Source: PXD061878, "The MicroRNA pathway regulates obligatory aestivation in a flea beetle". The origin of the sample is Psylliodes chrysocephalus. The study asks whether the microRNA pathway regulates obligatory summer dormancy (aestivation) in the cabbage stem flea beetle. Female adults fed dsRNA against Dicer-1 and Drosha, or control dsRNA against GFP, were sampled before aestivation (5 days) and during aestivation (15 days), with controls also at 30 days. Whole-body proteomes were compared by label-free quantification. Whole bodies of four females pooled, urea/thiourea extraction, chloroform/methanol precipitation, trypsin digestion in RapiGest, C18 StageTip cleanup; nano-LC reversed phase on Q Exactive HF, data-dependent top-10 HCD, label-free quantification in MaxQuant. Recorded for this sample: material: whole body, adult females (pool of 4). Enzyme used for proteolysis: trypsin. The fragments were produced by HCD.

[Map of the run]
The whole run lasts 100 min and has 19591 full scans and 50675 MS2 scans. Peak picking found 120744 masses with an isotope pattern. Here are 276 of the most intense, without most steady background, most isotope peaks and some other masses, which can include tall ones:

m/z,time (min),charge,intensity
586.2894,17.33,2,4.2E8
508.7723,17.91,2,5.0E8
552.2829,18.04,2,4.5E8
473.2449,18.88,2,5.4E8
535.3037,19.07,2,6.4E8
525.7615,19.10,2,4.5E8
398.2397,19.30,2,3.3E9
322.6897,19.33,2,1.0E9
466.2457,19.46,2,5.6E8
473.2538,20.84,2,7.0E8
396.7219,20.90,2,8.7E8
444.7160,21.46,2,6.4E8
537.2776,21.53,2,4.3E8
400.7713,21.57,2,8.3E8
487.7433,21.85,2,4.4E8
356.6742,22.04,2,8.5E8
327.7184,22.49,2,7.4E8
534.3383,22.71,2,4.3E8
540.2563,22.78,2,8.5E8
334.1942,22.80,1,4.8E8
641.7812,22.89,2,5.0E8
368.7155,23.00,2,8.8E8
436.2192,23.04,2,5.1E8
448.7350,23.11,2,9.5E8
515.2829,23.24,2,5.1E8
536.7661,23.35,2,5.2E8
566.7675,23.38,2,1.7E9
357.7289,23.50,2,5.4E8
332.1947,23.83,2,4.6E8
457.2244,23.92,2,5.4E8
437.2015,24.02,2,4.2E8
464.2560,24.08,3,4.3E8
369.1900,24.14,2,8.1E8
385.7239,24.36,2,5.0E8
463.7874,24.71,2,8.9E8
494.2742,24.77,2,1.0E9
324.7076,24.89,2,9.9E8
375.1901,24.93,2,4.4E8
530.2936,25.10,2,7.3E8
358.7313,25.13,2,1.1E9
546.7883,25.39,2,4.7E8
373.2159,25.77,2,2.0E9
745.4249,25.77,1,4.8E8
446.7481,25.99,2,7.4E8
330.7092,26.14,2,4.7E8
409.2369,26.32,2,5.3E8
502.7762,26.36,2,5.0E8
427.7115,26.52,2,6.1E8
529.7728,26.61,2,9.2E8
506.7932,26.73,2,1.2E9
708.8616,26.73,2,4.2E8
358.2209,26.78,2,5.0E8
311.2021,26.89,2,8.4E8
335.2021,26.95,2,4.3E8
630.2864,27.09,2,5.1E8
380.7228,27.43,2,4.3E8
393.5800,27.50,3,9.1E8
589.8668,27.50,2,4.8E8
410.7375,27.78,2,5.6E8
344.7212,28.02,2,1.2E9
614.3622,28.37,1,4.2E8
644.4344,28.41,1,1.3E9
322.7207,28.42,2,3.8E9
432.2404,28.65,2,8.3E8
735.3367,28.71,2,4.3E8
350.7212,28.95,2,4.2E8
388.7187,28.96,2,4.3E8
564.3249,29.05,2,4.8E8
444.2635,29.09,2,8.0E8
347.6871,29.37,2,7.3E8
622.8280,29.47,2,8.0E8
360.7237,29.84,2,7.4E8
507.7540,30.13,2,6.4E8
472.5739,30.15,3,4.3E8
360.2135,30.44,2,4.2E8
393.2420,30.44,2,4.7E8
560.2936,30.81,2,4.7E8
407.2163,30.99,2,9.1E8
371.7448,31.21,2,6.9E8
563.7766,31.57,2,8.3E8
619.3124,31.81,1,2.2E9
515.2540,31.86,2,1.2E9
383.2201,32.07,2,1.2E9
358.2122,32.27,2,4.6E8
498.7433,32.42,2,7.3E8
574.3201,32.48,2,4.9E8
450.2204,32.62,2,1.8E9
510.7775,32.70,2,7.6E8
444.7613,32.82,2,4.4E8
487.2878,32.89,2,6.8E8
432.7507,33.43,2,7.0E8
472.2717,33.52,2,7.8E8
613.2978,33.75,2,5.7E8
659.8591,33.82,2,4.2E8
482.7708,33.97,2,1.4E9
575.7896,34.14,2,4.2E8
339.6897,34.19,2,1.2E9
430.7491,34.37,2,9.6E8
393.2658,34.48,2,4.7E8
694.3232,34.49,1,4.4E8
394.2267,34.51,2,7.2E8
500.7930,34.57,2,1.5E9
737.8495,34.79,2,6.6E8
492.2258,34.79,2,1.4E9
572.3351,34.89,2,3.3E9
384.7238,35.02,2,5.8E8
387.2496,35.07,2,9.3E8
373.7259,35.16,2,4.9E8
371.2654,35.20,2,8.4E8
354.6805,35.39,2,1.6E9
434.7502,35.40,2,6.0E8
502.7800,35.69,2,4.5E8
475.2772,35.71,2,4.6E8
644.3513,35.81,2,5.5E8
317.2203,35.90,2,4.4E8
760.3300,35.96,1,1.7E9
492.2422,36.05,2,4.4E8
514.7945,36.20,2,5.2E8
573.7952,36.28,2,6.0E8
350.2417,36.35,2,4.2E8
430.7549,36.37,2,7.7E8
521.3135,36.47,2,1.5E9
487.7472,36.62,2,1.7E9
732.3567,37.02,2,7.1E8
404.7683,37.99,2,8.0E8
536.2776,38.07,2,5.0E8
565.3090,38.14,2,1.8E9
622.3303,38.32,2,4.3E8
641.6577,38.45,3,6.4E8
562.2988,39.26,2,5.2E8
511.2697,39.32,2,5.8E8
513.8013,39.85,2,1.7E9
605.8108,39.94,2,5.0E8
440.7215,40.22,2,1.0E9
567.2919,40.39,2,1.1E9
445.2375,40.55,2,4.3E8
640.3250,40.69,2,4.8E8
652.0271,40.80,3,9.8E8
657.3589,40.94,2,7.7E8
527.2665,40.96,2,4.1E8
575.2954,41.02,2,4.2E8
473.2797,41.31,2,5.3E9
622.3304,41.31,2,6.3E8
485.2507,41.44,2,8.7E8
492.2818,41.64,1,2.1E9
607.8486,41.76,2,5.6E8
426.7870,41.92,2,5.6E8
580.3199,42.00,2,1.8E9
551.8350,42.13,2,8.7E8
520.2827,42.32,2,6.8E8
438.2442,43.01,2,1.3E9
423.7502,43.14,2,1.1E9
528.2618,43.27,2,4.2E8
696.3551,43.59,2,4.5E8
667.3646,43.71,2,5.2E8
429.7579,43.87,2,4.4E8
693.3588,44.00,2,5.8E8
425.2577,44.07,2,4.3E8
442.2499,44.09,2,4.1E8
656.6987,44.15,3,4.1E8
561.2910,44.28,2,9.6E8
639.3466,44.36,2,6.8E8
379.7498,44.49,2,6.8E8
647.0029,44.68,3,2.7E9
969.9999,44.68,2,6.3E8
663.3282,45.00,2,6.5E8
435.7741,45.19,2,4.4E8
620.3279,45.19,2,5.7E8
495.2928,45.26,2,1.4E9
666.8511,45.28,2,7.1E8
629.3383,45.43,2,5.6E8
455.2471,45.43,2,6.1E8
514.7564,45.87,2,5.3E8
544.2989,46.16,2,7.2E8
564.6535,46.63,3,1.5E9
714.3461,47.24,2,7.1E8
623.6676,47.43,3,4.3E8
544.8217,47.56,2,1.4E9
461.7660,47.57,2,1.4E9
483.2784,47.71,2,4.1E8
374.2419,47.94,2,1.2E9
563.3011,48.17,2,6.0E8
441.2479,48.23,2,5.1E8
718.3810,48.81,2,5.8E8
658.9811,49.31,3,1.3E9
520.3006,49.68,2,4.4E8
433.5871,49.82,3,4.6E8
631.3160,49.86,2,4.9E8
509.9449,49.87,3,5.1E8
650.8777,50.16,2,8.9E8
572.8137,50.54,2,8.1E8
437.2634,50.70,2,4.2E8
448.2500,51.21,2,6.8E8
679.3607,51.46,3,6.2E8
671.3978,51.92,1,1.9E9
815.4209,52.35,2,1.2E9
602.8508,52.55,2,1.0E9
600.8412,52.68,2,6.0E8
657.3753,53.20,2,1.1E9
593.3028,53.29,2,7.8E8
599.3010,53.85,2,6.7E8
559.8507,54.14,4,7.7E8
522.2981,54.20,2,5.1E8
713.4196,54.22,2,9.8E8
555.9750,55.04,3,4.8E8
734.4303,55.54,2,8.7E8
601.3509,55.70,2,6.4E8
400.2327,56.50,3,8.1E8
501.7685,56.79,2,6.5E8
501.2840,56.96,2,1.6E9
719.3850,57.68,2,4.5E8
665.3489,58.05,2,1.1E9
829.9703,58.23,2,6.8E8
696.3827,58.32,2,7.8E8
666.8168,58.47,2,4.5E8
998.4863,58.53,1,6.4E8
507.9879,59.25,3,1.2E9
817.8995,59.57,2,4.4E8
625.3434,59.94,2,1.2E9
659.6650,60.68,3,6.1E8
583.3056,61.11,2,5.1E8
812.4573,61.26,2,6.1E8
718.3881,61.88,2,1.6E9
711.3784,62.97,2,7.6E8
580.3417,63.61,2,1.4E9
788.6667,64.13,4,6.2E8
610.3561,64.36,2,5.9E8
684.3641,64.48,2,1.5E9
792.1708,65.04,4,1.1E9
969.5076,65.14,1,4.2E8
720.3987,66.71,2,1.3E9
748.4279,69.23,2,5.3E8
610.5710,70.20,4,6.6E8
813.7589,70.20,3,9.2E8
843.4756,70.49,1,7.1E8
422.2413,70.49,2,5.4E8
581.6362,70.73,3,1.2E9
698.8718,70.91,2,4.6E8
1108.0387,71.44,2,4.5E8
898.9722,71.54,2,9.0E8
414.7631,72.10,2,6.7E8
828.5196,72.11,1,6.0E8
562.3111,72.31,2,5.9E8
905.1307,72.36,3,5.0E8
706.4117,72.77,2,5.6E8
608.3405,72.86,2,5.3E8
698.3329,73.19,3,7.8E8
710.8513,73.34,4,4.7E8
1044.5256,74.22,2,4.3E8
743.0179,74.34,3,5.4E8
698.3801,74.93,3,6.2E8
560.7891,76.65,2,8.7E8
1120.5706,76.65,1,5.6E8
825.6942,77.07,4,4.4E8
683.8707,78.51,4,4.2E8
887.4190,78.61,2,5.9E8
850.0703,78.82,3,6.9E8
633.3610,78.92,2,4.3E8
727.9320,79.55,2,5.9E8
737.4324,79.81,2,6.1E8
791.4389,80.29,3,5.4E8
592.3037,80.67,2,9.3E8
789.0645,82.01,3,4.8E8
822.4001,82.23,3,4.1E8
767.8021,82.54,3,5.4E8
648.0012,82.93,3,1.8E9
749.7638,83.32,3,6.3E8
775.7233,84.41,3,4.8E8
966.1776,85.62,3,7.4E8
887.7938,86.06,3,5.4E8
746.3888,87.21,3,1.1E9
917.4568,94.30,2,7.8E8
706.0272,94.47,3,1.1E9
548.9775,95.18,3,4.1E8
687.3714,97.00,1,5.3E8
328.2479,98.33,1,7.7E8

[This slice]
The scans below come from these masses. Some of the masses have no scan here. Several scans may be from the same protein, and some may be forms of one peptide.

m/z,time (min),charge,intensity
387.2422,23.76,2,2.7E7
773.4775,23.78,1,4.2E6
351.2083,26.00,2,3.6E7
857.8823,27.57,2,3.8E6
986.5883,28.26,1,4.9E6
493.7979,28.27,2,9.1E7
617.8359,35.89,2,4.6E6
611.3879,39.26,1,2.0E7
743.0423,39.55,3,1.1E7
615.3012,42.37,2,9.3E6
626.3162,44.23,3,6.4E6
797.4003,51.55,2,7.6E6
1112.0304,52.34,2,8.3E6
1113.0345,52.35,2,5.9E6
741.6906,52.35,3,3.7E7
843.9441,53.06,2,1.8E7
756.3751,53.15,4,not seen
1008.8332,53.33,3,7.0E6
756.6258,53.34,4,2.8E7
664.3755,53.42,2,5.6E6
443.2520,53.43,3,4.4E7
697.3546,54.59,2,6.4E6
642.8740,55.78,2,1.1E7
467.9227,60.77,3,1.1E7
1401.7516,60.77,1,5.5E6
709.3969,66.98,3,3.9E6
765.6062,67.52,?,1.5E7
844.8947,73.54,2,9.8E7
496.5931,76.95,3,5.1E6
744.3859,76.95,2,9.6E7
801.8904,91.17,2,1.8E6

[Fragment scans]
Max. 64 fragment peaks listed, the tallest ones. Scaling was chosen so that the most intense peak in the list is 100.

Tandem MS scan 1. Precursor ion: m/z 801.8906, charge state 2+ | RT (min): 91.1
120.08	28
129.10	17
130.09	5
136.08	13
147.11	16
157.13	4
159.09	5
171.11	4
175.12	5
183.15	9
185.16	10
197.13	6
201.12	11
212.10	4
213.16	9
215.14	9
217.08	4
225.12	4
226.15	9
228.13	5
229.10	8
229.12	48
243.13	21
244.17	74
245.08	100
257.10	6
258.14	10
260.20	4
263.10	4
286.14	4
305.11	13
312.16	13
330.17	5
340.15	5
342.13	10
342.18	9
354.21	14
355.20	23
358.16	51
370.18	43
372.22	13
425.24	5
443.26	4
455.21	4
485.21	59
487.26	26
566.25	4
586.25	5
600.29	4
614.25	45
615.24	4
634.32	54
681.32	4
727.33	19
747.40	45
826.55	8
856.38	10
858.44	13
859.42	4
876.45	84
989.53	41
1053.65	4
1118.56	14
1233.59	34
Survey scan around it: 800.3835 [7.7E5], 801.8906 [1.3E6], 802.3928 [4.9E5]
Putative IDs:
* C[Pyro-carbamidomethyl]IIDEIELFDQPK, leaning
Source protein: CHK kinase-like domain-containing protein (PSYICH_LOCUS1649, A0A9P0CIK5), if the peptide is right
Labelled peaks:
- internal DE, 245.08
- y7, 876.45
- y2, 244.17
- b4, 485.21
- y5, 634.32
- internal IDE, 358.16
- internal ID, 229.12
- y6, 747.40
- b5, 614.25
- b3, 370.18
- y8, 989.53
- y10, 1233.59
- F immonium, 120.08
- y3-NH3, 355.20
- internal EI, 243.13
- b6, 727.33
- y1-H2O, 129.10
- y1, 147.11
- y3-H2O, 354.21
- y3, 372.22
- y7-H2O, 858.44
- internal ID-CO, 201.12
- b7, 856.38
- y2-H2O, 226.15
- a3, 342.18
- internal EI-CO, 215.14
- a2, 229.10
- b2, 257.10
- y1-NH3, 130.09
- internal IDE-H2O, 340.15
- internal DE-CO, 217.08
- y7-NH3, 859.42
- internal FD, 263.10
- internal EI-H2O, 225.12

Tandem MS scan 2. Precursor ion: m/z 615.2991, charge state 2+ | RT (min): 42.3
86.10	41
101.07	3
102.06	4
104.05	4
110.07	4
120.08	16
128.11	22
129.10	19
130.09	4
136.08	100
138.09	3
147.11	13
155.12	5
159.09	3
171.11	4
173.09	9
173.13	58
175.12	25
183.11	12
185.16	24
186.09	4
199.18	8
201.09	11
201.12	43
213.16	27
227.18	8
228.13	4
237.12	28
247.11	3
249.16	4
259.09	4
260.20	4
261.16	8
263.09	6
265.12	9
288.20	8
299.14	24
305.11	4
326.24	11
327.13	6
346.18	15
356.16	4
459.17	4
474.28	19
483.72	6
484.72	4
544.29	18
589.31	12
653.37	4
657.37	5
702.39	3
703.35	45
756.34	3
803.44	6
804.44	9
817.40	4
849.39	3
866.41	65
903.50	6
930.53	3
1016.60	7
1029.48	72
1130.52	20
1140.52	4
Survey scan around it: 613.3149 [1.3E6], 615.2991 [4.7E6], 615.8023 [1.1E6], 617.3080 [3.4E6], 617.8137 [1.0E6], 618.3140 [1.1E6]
Putative IDs:
* VTYYNDWIR, confident
Source protein: Peptidase S1 domain-containing protein (PSYICH_LOCUS12986, A0A9P0D011)
Labelled peaks:
- Y immonium, 136.08
- y7, 1029.48
- y6, 866.41
- a2, 173.13
- y5, 703.35
- b2, 201.12
- L/I immonium, 86.10
- internal TY-CO, 237.12
- y1, 175.12
- internal YY-CO, 299.14
- y8, 1130.52
- y3, 474.28
- b3-H2O, 346.18
- b2-H2O, 183.11
- y4, 589.31
- internal TY, 265.12
- y2, 288.20
- internal YY, 327.13
- y6-NH3, 849.39
- internal TY-H2O, 247.11
- W immonium, 159.09

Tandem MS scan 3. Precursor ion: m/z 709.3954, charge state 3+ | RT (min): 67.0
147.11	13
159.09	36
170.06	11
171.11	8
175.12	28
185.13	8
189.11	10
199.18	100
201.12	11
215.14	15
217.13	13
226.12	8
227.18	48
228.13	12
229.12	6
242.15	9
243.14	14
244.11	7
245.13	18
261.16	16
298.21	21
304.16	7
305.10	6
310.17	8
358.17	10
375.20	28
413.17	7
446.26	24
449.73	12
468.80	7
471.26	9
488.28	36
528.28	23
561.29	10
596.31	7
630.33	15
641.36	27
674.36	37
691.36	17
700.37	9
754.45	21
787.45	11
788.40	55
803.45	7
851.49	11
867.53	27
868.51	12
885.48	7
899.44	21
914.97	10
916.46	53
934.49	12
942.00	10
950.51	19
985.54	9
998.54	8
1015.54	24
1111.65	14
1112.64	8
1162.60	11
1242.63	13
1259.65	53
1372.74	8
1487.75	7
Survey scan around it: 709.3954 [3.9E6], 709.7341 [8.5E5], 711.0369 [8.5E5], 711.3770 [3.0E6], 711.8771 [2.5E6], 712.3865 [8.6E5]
Putative IDs:
* LIAVNKDIPFVQNWIAER, confident
Source protein: ATP-citrate synthase (PSYICH_LOCUS3022, A0A9P0CK62)
Labelled peaks:
- a2, 199.18
- y6, 788.40
- y7, 916.46
- y10, 1259.65
- b2, 227.18
- y5, 674.36
- y4, 488.28
- W immonium, 159.09
- y3, 375.20
- y1, 175.12
- b8, 867.53
- y8, 1015.54
- b7, 754.45
- b3, 298.21
- y7-NH3, 899.44
- y16²⁺, 950.51
- internal PF, 245.13
- y10²⁺, 630.33
- b10, 1111.65
- internal PF-CO, 217.13
- y10-NH3, 1242.63
- y7-H2O²⁺, 449.73
- internal VQ, 228.13
- y9, 1162.60
- internal DI-CO, 201.12
- y3-NH3, 358.17
- y16-NH3²⁺, 942.00
- y4-NH3, 471.26
- y17-NH3²⁺, 998.54
- internal AV, 171.11
- y11, 1372.74
- internal IA, 185.13
- y2, 304.16
- internal DI, 229.12

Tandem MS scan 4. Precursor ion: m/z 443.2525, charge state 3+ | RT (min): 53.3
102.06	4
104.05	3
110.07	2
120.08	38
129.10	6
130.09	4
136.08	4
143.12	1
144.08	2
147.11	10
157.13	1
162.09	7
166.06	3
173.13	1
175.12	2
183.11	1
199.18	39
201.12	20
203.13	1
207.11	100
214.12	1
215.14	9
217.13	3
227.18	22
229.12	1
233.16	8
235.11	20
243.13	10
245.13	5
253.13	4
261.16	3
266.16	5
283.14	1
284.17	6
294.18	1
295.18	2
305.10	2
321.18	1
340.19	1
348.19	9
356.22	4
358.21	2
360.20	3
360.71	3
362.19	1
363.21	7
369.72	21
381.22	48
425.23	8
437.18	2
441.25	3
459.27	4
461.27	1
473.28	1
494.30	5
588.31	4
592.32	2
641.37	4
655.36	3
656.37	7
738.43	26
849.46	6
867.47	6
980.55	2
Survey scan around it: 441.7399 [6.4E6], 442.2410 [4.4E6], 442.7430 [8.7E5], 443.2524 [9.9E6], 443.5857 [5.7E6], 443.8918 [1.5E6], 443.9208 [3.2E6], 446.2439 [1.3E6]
Putative IDs:
* SFIIEPFIPHK, confident
Source protein: ATP-citrate synthase (PSYICH_LOCUS3022, A0A9P0CK62)
Labelled peaks:
- a2, 207.11
- y3, 381.22
- internal II-CO, 199.18
- F immonium, 120.08
- y6, 738.43
- internal II, 227.18
- y6²⁺, 369.72
- b2, 235.11
- internal IE, 243.13
- y1, 147.11
- internal IE-CO, 215.14
- b3, 348.19
- y7-H2O²⁺, 425.23
- internal FI-CO, 233.16
- y3-H2O, 363.21
- y7, 867.47
- y2, 284.17
- y7-H2O, 849.46
- y1-H2O, 129.10
- y4, 494.30
- internal PF, 245.13
- y2-H2O, 266.16
- y1-NH3, 130.09
- E immonium, 102.06
- y5, 641.37
- internal IIE, 356.22
- internal PF-CO, 217.13
- internal FI, 261.16
- H immonium, 110.07
- internal PFIPH, 592.32
- internal PFI, 358.21
- y8, 980.55
- b4, 461.27
- internal IEP, 340.19

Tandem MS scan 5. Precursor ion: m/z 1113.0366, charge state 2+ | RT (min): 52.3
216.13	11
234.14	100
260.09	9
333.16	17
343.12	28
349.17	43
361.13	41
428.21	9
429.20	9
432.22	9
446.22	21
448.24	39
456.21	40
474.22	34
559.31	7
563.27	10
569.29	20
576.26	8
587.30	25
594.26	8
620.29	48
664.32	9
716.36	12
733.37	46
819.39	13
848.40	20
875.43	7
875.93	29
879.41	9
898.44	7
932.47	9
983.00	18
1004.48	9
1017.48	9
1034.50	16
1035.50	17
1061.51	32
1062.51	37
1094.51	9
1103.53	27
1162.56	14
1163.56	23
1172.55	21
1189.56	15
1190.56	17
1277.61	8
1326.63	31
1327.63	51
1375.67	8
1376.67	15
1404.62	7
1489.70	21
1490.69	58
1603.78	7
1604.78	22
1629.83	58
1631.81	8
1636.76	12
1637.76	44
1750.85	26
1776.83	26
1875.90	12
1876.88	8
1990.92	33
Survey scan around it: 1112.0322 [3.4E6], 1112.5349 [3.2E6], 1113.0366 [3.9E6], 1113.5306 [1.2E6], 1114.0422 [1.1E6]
Putative IDs:
* SGDTILFYHQGGVDIGDVDSK via the M+2 peak, confident
Source protein: ATP-citrate synthase (PSYICH_LOCUS3022, A0A9P0CK62)
Labelled peaks:
- y2, 234.14
- b14, 1490.69
- y13+i, 1327.63
- y6, 620.29
- y7, 733.37
- y15+i, 1637.76
- y3, 349.17
- b4, 361.13
- b5-H2O, 456.21
- y4, 448.24
- y11+i, 1062.51
- b5, 474.22
- y11, 1061.51
- y13, 1326.63
- y16²⁺+i, 875.93
- b4-H2O, 343.12
- p-NH3²⁺, 1103.53
- b6, 587.30
- b10+i, 1163.56
- b15+i, 1604.78
- y14, 1489.70
- a5, 446.22
- y12-NH3, 1172.55
- y8, 848.40
- b6-H2O, 569.29
- y12+i, 1190.56
- b9+i, 1035.50
- b9, 1034.50
- b13+i, 1376.67
- y12, 1189.56
- b10, 1162.56
- y15, 1636.76
- b7-H2O, 716.36
- y2-H2O, 216.13
- y5, 563.27
- y10, 1004.48
- b3, 260.09
- b8-H2O, 879.41
- b13, 1375.67
- y16²⁺, 875.43
- b15, 1603.78

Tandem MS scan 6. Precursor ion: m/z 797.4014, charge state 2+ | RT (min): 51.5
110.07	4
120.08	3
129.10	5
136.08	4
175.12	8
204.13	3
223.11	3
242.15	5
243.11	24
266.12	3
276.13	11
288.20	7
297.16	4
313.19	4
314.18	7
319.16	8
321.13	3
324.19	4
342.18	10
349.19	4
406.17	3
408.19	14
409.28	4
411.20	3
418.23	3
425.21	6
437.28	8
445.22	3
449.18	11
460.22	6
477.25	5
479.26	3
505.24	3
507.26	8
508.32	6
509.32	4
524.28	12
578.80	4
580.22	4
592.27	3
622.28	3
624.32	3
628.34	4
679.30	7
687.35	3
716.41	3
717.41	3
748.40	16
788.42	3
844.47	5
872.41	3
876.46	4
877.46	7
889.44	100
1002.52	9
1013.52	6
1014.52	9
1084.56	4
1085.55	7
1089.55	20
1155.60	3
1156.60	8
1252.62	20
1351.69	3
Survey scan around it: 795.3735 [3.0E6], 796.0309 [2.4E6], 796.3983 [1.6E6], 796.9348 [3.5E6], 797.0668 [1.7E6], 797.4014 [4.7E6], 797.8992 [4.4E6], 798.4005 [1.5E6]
Putative IDs:
* GGQVYSIPIGGMC[Carbamidomethyl]VR, confident
Source protein: proteasome endopeptidase complex (PSYICH_LOCUS2447, A0A9P0CIE5)
Labelled peaks:
- y8, 889.44
- b3, 243.11
- y11, 1252.62
- y10, 1089.55
- b4, 342.18
- y9, 1002.52
- y1, 175.12
- a4, 314.18
- y6, 679.30
- a5, 477.25
- Y immonium, 136.08
- y8-NH3, 872.41
- b7-H2O, 687.35
- b6, 592.27
- b5, 505.24
- y12, 1351.69
- y5, 622.28
- y8²⁺, 445.22

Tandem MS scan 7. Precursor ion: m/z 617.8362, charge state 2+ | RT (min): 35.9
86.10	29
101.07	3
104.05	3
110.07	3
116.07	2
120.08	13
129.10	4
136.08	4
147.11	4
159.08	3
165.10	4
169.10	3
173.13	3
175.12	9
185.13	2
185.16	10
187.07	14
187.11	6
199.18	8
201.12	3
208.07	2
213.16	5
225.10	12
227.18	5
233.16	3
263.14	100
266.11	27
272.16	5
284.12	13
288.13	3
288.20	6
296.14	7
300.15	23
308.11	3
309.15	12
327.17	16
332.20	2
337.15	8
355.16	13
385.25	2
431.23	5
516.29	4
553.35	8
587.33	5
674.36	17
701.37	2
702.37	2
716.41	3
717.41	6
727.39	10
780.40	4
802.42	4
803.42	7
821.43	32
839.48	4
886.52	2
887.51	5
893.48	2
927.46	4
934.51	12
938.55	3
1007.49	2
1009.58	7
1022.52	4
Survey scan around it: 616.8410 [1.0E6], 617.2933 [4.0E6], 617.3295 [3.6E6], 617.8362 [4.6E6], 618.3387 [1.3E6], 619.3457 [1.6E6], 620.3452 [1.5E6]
Putative IDs:
* GEIIFSANVQR via the M+1 peak, confident
Source protein: Glutamate receptor ionotropic, kainate 2 (PSYICH_LOCUS4845, A0A9P0G6A4)
Labelled peaks:
- y7, 821.43
- L/I immonium, 86.10
- b3, 300.15
- y6, 674.36
- b2, 187.07
- F immonium, 120.08
- y8, 934.51
- y1, 175.12
- y7-H2O, 803.42
- y5, 587.33
- a3, 272.16
- y4, 516.29
- a2, 159.08
- Q immonium, 101.07

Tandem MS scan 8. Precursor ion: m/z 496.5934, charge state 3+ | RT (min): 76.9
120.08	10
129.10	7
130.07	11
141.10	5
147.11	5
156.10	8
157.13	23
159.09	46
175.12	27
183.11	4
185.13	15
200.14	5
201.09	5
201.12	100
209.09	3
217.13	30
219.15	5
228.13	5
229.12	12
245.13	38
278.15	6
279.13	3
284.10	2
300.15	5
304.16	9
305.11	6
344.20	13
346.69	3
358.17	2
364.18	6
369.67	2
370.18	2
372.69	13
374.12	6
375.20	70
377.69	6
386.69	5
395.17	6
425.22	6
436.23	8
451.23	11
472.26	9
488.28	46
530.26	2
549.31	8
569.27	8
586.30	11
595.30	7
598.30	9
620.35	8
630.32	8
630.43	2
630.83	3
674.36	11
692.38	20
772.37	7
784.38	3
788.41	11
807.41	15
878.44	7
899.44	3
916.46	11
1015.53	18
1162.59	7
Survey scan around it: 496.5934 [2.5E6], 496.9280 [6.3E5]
Compared with scan 3, the neutral mass is about 638.41 Da lighter. Shared peaks include scan 3's y2, y3, y4, y5, y6, y7, y8 and y9.
Putative IDs:
* DIPFVQNWIAER, confident
Source protein: ATP-citrate synthase (PSYICH_LOCUS3022, A0A9P0CK62)
Labelled peaks:
- a2, 201.12
- y3, 375.20
- W immonium, 159.09
- y4, 488.28
- internal PF, 245.13
- internal PF-CO, 217.13
- y1, 175.12
- internal IA-CO, 157.13
- y8, 1015.53
- internal IA, 185.13
- internal PFV, 344.20
- b2, 229.12
- y5, 674.36
- internal PFVQN, 586.30
- y6, 788.41
- y7, 916.46
- F immonium, 120.08
- y2, 304.16
- internal PFVQ, 472.26
- y9, 1162.59
- internal PFVQNW, 772.37
- internal VQ, 228.13
- internal VQ-CO, 200.14
- internal AE, 201.09
- y7-NH3, 899.44
- y3-NH3, 358.17

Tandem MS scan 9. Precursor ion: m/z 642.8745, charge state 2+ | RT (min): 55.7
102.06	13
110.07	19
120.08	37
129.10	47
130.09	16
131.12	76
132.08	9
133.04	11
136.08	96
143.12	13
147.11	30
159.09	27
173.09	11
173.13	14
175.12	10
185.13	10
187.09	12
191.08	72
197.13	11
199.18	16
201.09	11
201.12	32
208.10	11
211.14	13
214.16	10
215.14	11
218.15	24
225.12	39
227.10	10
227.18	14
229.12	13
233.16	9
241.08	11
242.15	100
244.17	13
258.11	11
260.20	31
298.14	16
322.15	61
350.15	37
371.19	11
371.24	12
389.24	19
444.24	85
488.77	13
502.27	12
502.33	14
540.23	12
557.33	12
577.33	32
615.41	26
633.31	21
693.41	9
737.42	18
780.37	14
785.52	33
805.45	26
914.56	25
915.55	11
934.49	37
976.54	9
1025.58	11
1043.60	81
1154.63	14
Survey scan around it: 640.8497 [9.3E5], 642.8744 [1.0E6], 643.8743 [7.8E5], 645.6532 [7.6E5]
Putative IDs:
* LQEEGILLELK, confident
Source protein: Glutamate receptor ionotropic, kainate 2 (PSYICH_LOCUS4845, A0A9P0G6A4)
Labelled peaks:
- b2, 242.15
- y9, 1043.60
- y1-H2O, 129.10
- b2-NH3, 225.12
- y7, 785.52
- y10-H2O²⁺, 577.33
- y2, 260.20
- y1, 147.11
- y5, 615.41
- y8, 914.56
- y3, 389.24
- y1-NH3, 130.09
- y10-NH3, 1154.63
- y4, 502.33
- E immonium, 102.06
- b5-NH3, 540.23
- y9-H2O, 1025.58
- b3, 371.19
- a2, 214.16
Another precursor seems to contribute: YWETFLPEAK, charge 2, m/z 642.32; its peaks: y2 218.15, b2 350.15, y4 444.24, y5 557.33, y7 805.45, y8 934.49

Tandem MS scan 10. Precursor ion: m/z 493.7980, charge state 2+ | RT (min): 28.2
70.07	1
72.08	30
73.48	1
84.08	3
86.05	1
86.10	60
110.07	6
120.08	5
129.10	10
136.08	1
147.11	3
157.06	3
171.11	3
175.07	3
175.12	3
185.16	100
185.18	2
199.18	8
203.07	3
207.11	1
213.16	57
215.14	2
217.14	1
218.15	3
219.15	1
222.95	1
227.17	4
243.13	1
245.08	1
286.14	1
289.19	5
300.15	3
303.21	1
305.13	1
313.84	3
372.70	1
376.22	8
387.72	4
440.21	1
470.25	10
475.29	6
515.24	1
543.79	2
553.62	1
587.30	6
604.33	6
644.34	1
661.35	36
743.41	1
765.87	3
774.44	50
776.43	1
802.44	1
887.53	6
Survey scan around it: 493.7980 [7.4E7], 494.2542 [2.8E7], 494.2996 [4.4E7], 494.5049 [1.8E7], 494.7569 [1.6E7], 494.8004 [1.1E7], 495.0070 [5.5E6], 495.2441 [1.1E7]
Putative IDs:
* VLLGEVSAAK, confident
Source protein: ATP-citrate synthase (PSYICH_LOCUS3022, A0A9P0CK62)
Labelled peaks:
- a2, 185.16
- L/I immonium, 86.10
- b2, 213.16
- y8, 774.44
- y7, 661.35
- V immonium, 72.08
- y1-H2O, 129.10
- internal LL-CO, 199.18
- y4, 376.22
- y5, 475.29
- y6, 604.33
- y9, 887.53
- y6-NH3, 587.30
- y3, 289.19
- y8²⁺, 387.72
- internal LL, 227.17
- y2, 218.15
- K-NH3 immonium, 84.08
- internal LGE, 300.15
- y1, 147.11
- internal LG, 171.11
- internal GEV, 286.14

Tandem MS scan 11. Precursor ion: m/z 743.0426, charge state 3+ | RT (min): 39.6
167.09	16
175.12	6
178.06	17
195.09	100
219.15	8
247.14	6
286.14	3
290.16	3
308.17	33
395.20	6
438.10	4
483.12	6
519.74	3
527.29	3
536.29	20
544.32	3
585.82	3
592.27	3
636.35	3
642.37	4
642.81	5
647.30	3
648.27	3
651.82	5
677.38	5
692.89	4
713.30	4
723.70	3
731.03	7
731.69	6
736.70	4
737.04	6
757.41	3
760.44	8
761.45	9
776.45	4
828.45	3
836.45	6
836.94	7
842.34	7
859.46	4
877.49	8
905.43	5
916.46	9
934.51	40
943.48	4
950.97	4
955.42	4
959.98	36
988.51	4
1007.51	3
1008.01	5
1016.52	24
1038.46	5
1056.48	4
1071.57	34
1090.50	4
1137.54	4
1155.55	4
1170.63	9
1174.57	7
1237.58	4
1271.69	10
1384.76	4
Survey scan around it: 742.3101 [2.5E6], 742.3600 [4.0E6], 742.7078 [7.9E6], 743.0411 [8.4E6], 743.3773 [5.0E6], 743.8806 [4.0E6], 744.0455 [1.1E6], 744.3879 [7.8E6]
Putative IDs: unidentified

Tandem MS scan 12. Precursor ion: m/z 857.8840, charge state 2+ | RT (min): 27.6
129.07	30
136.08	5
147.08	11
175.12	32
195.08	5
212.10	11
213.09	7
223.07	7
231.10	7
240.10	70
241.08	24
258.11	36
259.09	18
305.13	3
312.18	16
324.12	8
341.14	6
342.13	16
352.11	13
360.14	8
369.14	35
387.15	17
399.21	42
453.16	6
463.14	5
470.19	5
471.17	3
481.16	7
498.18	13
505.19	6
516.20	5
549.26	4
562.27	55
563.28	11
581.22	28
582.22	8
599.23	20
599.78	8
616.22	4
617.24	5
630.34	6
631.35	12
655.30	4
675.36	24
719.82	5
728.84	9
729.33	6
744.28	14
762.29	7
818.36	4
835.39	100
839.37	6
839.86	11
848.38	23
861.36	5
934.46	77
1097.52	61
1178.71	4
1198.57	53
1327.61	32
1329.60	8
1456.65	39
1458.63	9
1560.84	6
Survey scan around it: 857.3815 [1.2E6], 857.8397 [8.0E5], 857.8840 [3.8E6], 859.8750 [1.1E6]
Putative IDs:
* EQEETYVC[Carbamidomethyl]IYSHR via the M+1 peak, confident
Source protein: ATP-citrate synthase (PSYICH_LOCUS3022, A0A9P0CK62)
Labelled peaks:
- y6, 835.39
- y7, 934.46
- b2-H2O, 240.10
- y8, 1097.52
- y4, 562.27
- y9, 1198.57
- y3, 399.21
- y11, 1456.65
- b2, 258.11
- b3-H2O, 369.14
- y10, 1327.61
- y1, 175.12
- b2-NH3, 241.08
- y5, 675.36
- p-H2O²⁺, 848.38
- b5-H2O, 599.23
- internal EE, 259.09
- b3, 387.15
- internal EET-H2O, 342.13
- y2, 312.18
- b4-H2O, 498.18
- y11²⁺, 728.84
- y9²⁺, 599.78
- internal EET, 360.14
- b6-H2O, 762.29
- internal ET-H2O, 213.09
- internal ET, 231.10
- b7-H2O, 861.36
- b5, 617.24
- b4, 516.20
- Y immonium, 136.08
- y11-H2O²⁺, 719.82
- y10-H2O²⁺, 655.30
- y8²⁺, 549.26
- y6-NH3, 818.36

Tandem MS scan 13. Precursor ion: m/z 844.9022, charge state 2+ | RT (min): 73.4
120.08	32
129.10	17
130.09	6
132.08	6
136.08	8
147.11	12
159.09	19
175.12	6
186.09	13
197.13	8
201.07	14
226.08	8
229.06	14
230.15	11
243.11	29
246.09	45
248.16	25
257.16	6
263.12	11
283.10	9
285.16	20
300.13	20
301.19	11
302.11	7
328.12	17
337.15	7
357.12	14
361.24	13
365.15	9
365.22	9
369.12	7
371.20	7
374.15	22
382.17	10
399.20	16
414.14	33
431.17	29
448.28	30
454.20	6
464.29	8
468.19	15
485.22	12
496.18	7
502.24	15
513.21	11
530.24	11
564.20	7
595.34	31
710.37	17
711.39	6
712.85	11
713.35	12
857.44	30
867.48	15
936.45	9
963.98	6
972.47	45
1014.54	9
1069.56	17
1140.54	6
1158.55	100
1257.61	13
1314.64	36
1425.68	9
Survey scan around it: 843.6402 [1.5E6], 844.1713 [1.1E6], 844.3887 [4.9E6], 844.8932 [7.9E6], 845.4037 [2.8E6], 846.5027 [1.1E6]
Putative IDs: no peptide assigned

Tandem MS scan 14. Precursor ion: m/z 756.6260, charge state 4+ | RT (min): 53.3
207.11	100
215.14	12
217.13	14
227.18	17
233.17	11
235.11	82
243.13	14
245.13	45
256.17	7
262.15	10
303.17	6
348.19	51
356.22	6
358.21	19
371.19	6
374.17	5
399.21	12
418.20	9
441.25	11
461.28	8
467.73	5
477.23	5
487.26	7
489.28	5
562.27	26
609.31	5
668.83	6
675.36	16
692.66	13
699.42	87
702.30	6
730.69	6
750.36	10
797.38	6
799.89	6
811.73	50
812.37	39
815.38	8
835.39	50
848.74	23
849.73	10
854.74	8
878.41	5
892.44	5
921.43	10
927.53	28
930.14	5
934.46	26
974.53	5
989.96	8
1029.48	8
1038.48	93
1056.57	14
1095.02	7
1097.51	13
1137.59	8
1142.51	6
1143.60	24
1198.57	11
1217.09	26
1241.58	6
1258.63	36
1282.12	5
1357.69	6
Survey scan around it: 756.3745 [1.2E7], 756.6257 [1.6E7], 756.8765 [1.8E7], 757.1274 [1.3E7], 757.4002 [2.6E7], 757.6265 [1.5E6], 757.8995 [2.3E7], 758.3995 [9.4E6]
Putative IDs:
* SFIIEPFIPHKEQEETYVC[Carbamidomethyl]IYSHR via the M+1 peak, confident
Source protein: ATP-citrate synthase (PSYICH_LOCUS3022, A0A9P0CK62)
Labelled peaks:
- a2, 207.11
- y16²⁺, 1038.48
- b2, 235.11
- b3, 348.19
- y19³⁺, 811.73
- y6, 835.39
- internal PF, 245.13
- y19²⁺, 1217.09
- y7, 934.46
- y4, 562.27
- internal PFI, 358.21
- internal II, 227.18
- y5, 675.36
- internal PF-CO, 217.13
- internal IE, 243.13
- y16³⁺, 692.66
- y8, 1097.51
- y3, 399.21
- internal IE-CO, 215.14
- y9, 1198.57
- y14²⁺, 921.43
- y6²⁺, 418.20
- y20³⁺, 854.74
- y15²⁺, 989.96
- y16-H2O²⁺, 1029.48
- b4, 461.28
- internal IEPF, 487.26
- y17²⁺, 1095.02
- internal IIE, 356.22
- y21³⁺, 892.44
- y22³⁺, 930.14
- y7²⁺, 467.73
- internal EPF, 374.17

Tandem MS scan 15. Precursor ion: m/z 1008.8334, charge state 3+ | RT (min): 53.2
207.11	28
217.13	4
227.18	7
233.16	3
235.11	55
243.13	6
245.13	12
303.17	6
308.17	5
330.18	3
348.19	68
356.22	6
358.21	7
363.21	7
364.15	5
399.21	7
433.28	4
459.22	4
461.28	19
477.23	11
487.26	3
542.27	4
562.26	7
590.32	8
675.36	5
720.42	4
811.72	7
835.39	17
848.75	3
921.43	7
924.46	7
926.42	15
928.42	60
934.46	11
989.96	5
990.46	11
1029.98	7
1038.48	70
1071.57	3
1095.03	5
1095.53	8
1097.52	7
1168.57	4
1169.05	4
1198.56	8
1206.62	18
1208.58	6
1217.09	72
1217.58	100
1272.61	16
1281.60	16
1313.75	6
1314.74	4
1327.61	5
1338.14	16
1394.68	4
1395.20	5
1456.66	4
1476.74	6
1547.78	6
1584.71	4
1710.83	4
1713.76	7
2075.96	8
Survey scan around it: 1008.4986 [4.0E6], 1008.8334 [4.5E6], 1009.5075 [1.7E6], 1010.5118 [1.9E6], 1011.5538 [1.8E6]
Putative IDs:
* SFIIEPFIPHKEQEETYVC[Carbamidomethyl]IYSHR via the M+2 peak, confident
Source protein: ATP-citrate synthase (PSYICH_LOCUS3022, A0A9P0CK62)
Labelled peaks:
- y19²⁺, 1217.09
- y16²⁺, 1038.48
- b3, 348.19
- b2, 235.11
- a2, 207.11
- b4, 461.28
- y6, 835.39
- y20-H2O²⁺, 1272.61
- y20²⁺, 1281.60
- y21²⁺, 1338.14
- internal PF, 245.13
- y7, 934.46
- y15²⁺+i, 990.46
- y17²⁺+i, 1095.53
- b5, 590.32
- y9, 1198.56
- y16, 2075.96
- y8, 1097.52
- y14²⁺, 921.43
- y13, 1713.76
- internal II, 227.18
- internal PHK, 363.21
- y16-NH3²⁺, 1029.98
- internal PFI, 358.21
- y3, 399.21
- internal IE, 243.13
- y19-NH3²⁺, 1208.58
- internal IIE, 356.22
- y15²⁺, 989.96
- y17²⁺, 1095.03
- y10, 1327.61
- y5, 675.36
- y7-NH3²⁺, 459.22
- internal PF-CO, 217.13
- y12, 1584.71
- y11, 1456.66
- y18²⁺, 1168.57
- a4, 433.28
- y22²⁺, 1394.68
- internal PFIPHK, 720.42
- b3-H2O, 330.18
- internal IEPF, 487.26

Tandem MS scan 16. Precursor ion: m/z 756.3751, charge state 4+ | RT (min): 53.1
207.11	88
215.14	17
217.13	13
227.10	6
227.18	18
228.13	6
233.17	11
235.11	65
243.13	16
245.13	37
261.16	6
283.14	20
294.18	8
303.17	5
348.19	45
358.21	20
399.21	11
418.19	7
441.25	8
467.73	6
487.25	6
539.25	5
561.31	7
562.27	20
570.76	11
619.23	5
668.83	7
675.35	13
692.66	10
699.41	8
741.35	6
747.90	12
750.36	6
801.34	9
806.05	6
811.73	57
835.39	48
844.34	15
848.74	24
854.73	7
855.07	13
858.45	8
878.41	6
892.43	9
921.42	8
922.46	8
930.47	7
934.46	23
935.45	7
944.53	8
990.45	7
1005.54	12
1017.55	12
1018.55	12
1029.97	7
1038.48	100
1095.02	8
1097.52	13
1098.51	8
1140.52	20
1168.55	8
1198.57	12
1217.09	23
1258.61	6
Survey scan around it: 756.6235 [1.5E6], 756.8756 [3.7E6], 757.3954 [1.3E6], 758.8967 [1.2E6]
Against scan 4, the neutral mass is about 1694.74 Da heavier. Recurring here: that scan's b2 and b3. Shifted by that mass, divided by the ion's charge: that scan's y6²⁺ to 1217.09 (y19²⁺ here).
Putative IDs:
* SFIIEPFIPHKEQEETYVC[Carbamidomethyl]IYSHR, confident
Source protein: ATP-citrate synthase (PSYICH_LOCUS3022, A0A9P0CK62)
Labelled peaks:
- y16²⁺, 1038.48
- a2, 207.11
- b2, 235.11
- y19³⁺, 811.73
- y6, 835.39
- b3, 348.19
- internal PF, 245.13
- y19²⁺, 1217.09
- y7, 934.46
- y4, 562.27
- internal PFI, 358.21
- internal II, 227.18
- internal IE-CO, 215.14
- internal IE, 243.13
- y8, 1097.52
- internal PF-CO, 217.13
- y5, 675.35
- y20³⁺+i, 855.07
- y9, 1198.57
- y3, 399.21
- y16³⁺, 692.66
- y21³⁺, 892.43
- y17²⁺, 1095.02
- y14²⁺, 921.42
- y18²⁺, 1168.55
- y16-NH3²⁺, 1029.97
- y20³⁺, 854.73
- y6²⁺, 418.19
- y7²⁺, 467.73
- internal EP, 227.10
- internal IEPF, 487.25

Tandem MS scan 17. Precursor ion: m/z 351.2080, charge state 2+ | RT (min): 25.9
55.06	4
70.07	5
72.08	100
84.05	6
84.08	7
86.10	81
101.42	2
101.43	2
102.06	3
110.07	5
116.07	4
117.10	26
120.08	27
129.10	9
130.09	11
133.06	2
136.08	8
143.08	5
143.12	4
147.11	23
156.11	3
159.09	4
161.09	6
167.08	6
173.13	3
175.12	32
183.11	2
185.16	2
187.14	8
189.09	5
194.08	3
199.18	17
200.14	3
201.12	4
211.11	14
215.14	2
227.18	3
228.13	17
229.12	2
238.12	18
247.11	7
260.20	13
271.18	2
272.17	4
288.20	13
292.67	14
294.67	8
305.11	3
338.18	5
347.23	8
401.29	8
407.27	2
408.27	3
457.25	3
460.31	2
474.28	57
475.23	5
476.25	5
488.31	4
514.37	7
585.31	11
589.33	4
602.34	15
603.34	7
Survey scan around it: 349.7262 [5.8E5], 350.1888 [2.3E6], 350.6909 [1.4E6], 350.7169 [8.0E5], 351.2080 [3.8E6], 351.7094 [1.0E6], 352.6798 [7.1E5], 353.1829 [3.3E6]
Putative IDs: not identified

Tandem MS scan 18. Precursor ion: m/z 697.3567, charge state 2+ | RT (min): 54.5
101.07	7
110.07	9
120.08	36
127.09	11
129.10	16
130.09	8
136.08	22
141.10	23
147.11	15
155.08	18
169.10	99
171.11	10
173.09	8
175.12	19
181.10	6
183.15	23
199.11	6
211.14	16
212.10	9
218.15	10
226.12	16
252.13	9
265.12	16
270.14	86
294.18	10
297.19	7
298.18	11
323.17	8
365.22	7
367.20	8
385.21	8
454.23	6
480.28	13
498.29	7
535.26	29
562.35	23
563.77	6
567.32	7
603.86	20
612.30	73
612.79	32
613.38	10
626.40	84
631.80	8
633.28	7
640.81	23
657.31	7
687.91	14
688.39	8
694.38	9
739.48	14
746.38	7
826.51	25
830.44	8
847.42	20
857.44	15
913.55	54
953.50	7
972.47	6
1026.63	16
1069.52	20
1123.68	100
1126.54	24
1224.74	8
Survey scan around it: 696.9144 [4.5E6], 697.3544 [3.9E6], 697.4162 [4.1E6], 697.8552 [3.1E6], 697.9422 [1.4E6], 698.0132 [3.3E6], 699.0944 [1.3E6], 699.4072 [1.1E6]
Putative IDs:
* LGPGPDYSELFAK, confident
Source protein: Glutamate receptor ionotropic, kainate 2 (PSYICH_LOCUS4845, A0A9P0G6A4)
Labelled peaks:
- y11²⁺, 612.30
- F immonium, 120.08
- y9²⁺, 535.26
- y10, 1126.54
- y12²⁺, 640.81
- Y immonium, 136.08
- y9, 1069.52
- y1-H2O, 129.10
- y1, 147.11
- y7, 857.44
- y2, 218.15
- b2, 171.11
- y6, 694.38
- internal GPG, 212.10
- internal PGP, 252.13
- y12-H2O²⁺, 631.80
- y1-NH3, 130.09
- y3, 365.22
- y8, 972.47
- y10²⁺, 563.77

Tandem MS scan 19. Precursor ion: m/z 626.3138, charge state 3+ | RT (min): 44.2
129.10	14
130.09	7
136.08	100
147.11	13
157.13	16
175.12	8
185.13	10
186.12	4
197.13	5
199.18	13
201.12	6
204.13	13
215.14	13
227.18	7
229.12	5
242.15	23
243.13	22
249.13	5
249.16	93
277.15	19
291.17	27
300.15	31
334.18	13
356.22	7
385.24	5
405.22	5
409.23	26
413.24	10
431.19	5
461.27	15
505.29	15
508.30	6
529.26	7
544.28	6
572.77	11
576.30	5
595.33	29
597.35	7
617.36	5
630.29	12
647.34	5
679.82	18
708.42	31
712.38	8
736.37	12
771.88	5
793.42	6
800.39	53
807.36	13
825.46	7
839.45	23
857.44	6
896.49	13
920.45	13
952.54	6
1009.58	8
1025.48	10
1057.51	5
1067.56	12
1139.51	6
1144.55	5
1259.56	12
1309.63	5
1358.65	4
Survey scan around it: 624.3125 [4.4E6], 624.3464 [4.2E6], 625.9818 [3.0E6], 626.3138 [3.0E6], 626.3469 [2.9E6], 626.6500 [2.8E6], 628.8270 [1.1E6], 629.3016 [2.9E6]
Putative IDs:
* YLGAIVDSHLC[Carbamidomethyl]ADGISGK via the M+1 peak, confident
Source protein: Peptidase S1 domain-containing protein (PSYICH_LOCUS12986, A0A9P0D011)
Labelled peaks:
- Y immonium, 136.08
- a2, 249.16
- y16²⁺, 800.39
- y3, 291.17
- internal LGA, 242.15
- b2, 277.15
- y13²⁺, 679.82
- internal AI-CO, 157.13
- y5, 461.27
- y1-H2O, 129.10
- y8, 807.36
- y2, 204.13
- b3, 334.18
- y9, 920.45
- y1, 147.11
- y14²⁺, 736.37
- y12²⁺, 630.29
- y12, 1259.56
- y11²⁺, 572.77
- internal AI, 185.13
- y1-NH3, 130.09
- y10²⁺, 529.26
- internal IS, 201.12
- y11, 1144.55
- y7, 647.34
- y15²⁺, 771.88
- b6, 617.36
- y10, 1057.51
- b4, 405.22
- y6, 576.30
- y2-H2O, 186.12
- y13, 1358.65

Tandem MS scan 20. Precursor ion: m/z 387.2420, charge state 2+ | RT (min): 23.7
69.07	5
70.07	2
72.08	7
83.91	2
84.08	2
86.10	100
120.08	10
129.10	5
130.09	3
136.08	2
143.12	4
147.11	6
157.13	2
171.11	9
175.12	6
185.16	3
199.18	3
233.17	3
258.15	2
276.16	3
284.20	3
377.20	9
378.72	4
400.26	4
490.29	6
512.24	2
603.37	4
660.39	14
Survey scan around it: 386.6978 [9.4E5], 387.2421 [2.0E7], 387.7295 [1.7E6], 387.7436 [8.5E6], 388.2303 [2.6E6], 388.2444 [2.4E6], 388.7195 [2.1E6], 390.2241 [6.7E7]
Putative IDs:
* IGIITEK, confident
Source protein: proteasome endopeptidase complex (PSYICH_LOCUS2447, A0A9P0CIE5)
Labelled peaks:
- L/I immonium, 86.10
- y6, 660.39
- y3, 377.20
- b2, 171.11
- y1, 147.11
- y4, 490.29
- y1-H2O, 129.10
- y5, 603.37
- p-NH3²⁺, 378.72
- a2, 143.12
- y2, 276.16
- b3, 284.20
- y1-NH3, 130.09
- y2-H2O, 258.15
- K-NH3 immonium, 84.08

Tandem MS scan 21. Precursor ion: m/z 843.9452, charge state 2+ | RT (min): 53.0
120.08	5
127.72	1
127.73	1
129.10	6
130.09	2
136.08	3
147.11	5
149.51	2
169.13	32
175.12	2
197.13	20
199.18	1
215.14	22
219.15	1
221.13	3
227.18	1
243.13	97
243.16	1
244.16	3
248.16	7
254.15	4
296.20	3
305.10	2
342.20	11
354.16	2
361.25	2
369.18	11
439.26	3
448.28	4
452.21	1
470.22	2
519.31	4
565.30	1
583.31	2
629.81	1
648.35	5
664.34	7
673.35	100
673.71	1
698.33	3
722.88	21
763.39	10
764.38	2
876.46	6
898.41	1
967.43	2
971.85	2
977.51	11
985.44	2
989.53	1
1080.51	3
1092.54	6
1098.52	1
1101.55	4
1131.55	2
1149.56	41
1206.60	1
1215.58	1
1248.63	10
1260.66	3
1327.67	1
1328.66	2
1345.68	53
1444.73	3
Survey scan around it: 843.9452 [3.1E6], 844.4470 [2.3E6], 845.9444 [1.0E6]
Putative IDs:
* LEVPVGDTIDEASITK, confident
Source protein: ATP-citrate synthase (PSYICH_LOCUS3022, A0A9P0CK62)
Labelled peaks:
- y13²⁺, 673.35
- b2, 243.13
- y13, 1345.68
- y11, 1149.56
- internal VP-CO, 169.13
- a2, 215.14
- y14²⁺, 722.88
- internal VP, 197.13
- b3, 342.20
- internal PVGD, 369.18
- y9, 977.51
- y12, 1248.63
- y7, 763.39
- y2, 248.16
- y13-H2O²⁺, 664.34
- y10, 1092.54
- y1-H2O, 129.10
- y8, 876.46
- y6, 648.35
- y1, 147.11
- y5, 519.31
- y4, 448.28
- internal PVG, 254.15
- b4, 439.26
- internal VPV, 296.20
- internal PVGDT, 470.22
- internal PVGDTI, 583.31
- y11-H2O, 1131.55
- y1-NH3, 130.09
- y13-NH3, 1328.66
- y3, 361.25
- y13-H2O, 1327.67

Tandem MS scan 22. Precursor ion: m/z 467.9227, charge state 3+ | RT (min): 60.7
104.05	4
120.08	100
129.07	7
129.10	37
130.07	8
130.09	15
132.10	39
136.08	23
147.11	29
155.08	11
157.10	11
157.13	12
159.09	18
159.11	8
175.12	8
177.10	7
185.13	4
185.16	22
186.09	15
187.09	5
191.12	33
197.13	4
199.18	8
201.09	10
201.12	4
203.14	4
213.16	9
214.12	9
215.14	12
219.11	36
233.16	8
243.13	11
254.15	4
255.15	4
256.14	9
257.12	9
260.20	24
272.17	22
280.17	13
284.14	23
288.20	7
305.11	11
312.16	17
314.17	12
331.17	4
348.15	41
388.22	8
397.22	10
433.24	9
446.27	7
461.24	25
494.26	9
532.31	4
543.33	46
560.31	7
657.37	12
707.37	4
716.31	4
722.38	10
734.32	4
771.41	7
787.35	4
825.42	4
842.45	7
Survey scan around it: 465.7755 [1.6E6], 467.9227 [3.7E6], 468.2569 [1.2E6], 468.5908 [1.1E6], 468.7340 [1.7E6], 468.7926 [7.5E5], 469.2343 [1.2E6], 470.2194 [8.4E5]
Putative IDs:
* FAELVANNPWLK, confident
Source protein: ATP-citrate synthase (PSYICH_LOCUS3022, A0A9P0CK62)
Labelled peaks:
- F immonium, 120.08
- y4, 543.33
- b3, 348.15
- y1-H2O, 129.10
- b2, 219.11
- a2, 191.12
- y1, 147.11
- b4, 461.24
- y2, 260.20
- internal PW, 284.14
- y4²⁺, 272.17
- internal LV-CO, 185.16
- W immonium, 159.09
- internal AN, 186.09
- y1-NH3, 130.09
- y5, 657.37
- internal AEL, 314.17
- internal EL-CO, 215.14
- internal EL, 243.13
- internal PWL, 397.22
- internal AE, 201.09
- internal PW-CO, 256.14
- a4, 433.24
- internal LV, 213.16
- y3, 446.27
- b5, 560.31
- y6, 771.41
- y7, 842.45
- y7-NH3, 825.42

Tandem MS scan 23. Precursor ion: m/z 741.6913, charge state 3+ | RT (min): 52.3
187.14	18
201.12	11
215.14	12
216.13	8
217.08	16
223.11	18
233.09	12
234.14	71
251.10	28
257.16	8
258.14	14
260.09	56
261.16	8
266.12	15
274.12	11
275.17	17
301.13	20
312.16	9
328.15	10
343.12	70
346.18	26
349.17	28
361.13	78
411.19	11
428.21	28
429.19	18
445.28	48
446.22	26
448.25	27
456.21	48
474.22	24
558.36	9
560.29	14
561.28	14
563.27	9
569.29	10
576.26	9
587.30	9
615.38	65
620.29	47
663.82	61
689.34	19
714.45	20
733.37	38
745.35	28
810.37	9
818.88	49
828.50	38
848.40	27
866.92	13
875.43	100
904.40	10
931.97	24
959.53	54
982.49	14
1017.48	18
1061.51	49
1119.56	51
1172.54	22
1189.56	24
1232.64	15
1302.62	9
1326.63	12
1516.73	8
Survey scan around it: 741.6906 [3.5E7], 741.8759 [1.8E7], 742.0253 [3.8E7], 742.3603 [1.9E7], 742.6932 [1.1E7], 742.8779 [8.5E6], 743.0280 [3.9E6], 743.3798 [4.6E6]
Putative IDs:
* SGDTILFYHQGGVDIGDVDSK, confident
Source protein: ATP-citrate synthase (PSYICH_LOCUS3022, A0A9P0CK62)
Labelled peaks:
- y16²⁺, 875.43
- b4, 361.13
- y2, 234.14
- b4-H2O, 343.12
- y13²⁺, 663.82
- b3, 260.09
- y15²⁺, 818.88
- y11, 1061.51
- b5-H2O, 456.21
- y6, 620.29
- y7, 733.37
- y14²⁺, 745.35
- y3, 349.17
- y8, 848.40
- a5, 446.22
- y12, 1189.56
- y17²⁺, 931.97
- b5, 474.22
- y12-NH3, 1172.54
- internal YH, 301.13
- internal TI-CO, 187.14
- internal DT, 217.08
- internal HQ, 266.12
- internal LFYH, 561.28
- y18²⁺, 982.49
- internal TI, 215.14
- y13, 1326.63
- b6-H2O, 569.29
- internal FYHQ, 576.26
- y5, 563.27
- b6, 587.30
- y15-NH3²⁺, 810.37
- y2-H2O, 216.13
- internal LF, 261.16

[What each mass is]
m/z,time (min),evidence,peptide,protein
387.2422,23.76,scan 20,IGIITEK,proteasome endopeptidase complex (A0A9P0CIE5)
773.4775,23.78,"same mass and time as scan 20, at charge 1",IGIITEK,proteasome endopeptidase complex (A0A9P0CIE5)
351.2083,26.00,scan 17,unassigned,-
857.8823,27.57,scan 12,EQEETYVC[Carbamidomethyl]IYSHR via the M+1 peak,ATP-citrate synthase (A0A9P0CK62)
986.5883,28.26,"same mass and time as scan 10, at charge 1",VLLGEVSAAK,ATP-citrate synthase (A0A9P0CK62)
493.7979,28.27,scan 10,VLLGEVSAAK,ATP-citrate synthase (A0A9P0CK62)
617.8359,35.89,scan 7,GEIIFSANVQR via the M+1 peak,"Glutamate receptor ionotropic, kainate 2 (A0A9P0G6A4)"
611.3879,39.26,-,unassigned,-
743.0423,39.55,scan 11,unassigned,-
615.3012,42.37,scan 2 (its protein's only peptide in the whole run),VTYYNDWIR,Peptidase S1 domain-containing protein (A0A9P0D011) (rests on one peptide)
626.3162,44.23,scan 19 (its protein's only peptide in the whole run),YLGAIVDSHLC[Carbamidomethyl]ADGISGK via the M+1 peak,Peptidase S1 domain-containing protein (A0A9P0D011) (rests on one peptide)
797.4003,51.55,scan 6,GGQVYSIPIGGMC[Carbamidomethyl]VR,proteasome endopeptidase complex (A0A9P0CIE5)
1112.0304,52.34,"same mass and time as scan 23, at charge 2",SGDTILFYHQGGVDIGDVDSK,ATP-citrate synthase (A0A9P0CK62)
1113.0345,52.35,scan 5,SGDTILFYHQGGVDIGDVDSK via the M+2 peak,ATP-citrate synthase (A0A9P0CK62)
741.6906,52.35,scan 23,SGDTILFYHQGGVDIGDVDSK,ATP-citrate synthase (A0A9P0CK62)
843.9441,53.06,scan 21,LEVPVGDTIDEASITK,ATP-citrate synthase (A0A9P0CK62)
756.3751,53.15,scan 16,SFIIEPFIPHKEQEETYVC[Carbamidomethyl]IYSHR,ATP-citrate synthase (A0A9P0CK62)
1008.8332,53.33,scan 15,SFIIEPFIPHKEQEETYVC[Carbamidomethyl]IYSHR via the M+2 peak,ATP-citrate synthase (A0A9P0CK62)
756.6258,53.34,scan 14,SFIIEPFIPHKEQEETYVC[Carbamidomethyl]IYSHR via the M+1 peak,ATP-citrate synthase (A0A9P0CK62)
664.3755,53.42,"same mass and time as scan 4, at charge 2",SFIIEPFIPHK,ATP-citrate synthase (A0A9P0CK62)
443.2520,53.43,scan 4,SFIIEPFIPHK,ATP-citrate synthase (A0A9P0CK62)
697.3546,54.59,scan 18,LGPGPDYSELFAK,"Glutamate receptor ionotropic, kainate 2 (A0A9P0G6A4)"
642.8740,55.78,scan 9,LQEEGILLELK,"Glutamate receptor ionotropic, kainate 2 (A0A9P0G6A4)"
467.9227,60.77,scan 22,FAELVANNPWLK,ATP-citrate synthase (A0A9P0CK62)
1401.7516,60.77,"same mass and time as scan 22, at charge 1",FAELVANNPWLK,ATP-citrate synthase (A0A9P0CK62)
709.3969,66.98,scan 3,LIAVNKDIPFVQNWIAER,ATP-citrate synthase (A0A9P0CK62)
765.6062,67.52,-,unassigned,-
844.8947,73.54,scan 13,unassigned,-
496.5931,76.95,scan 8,DIPFVQNWIAER,ATP-citrate synthase (A0A9P0CK62)
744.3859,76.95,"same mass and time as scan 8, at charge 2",DIPFVQNWIAER,ATP-citrate synthase (A0A9P0CK62)
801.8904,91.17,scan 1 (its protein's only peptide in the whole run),C[Pyro-carbamidomethyl]IIDEIELFDQPK (uncertain),"CHK kinase-like domain-containing protein (A0A9P0CIK5), if the peptide is right (rests on one peptide)"

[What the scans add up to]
- Scans 2 and 19: 2 peptides of Peptidase S1 domain-containing protein (PSYICH_LOCUS12986, A0A9P0D011). These scans cover residues 209-226 and 266-274 of its 278 residues.
- Scans 3, 4, 5, 8, 10, 12, 14, 15, 16, 21, 22 and 23: 9 peptides of ATP-citrate synthase (PSYICH_LOCUS3022, A0A9P0CK62). These scans cover residues 39-50, 70-87, 103-147 and 151-176 of its 1101 residues.
- Scans 6 and 20: 2 peptides of proteasome endopeptidase complex (PSYICH_LOCUS2447, A0A9P0CIE5). These scans cover residues 133-147 and 201-207 of its 225 residues.
- Scans 7, 9 and 18: 3 peptides of Glutamate receptor ionotropic, kainate 2 (PSYICH_LOCUS4845, A0A9P0G6A4). These scans cover residues 55-65, 190-202 and 761-771 of its 857 residues.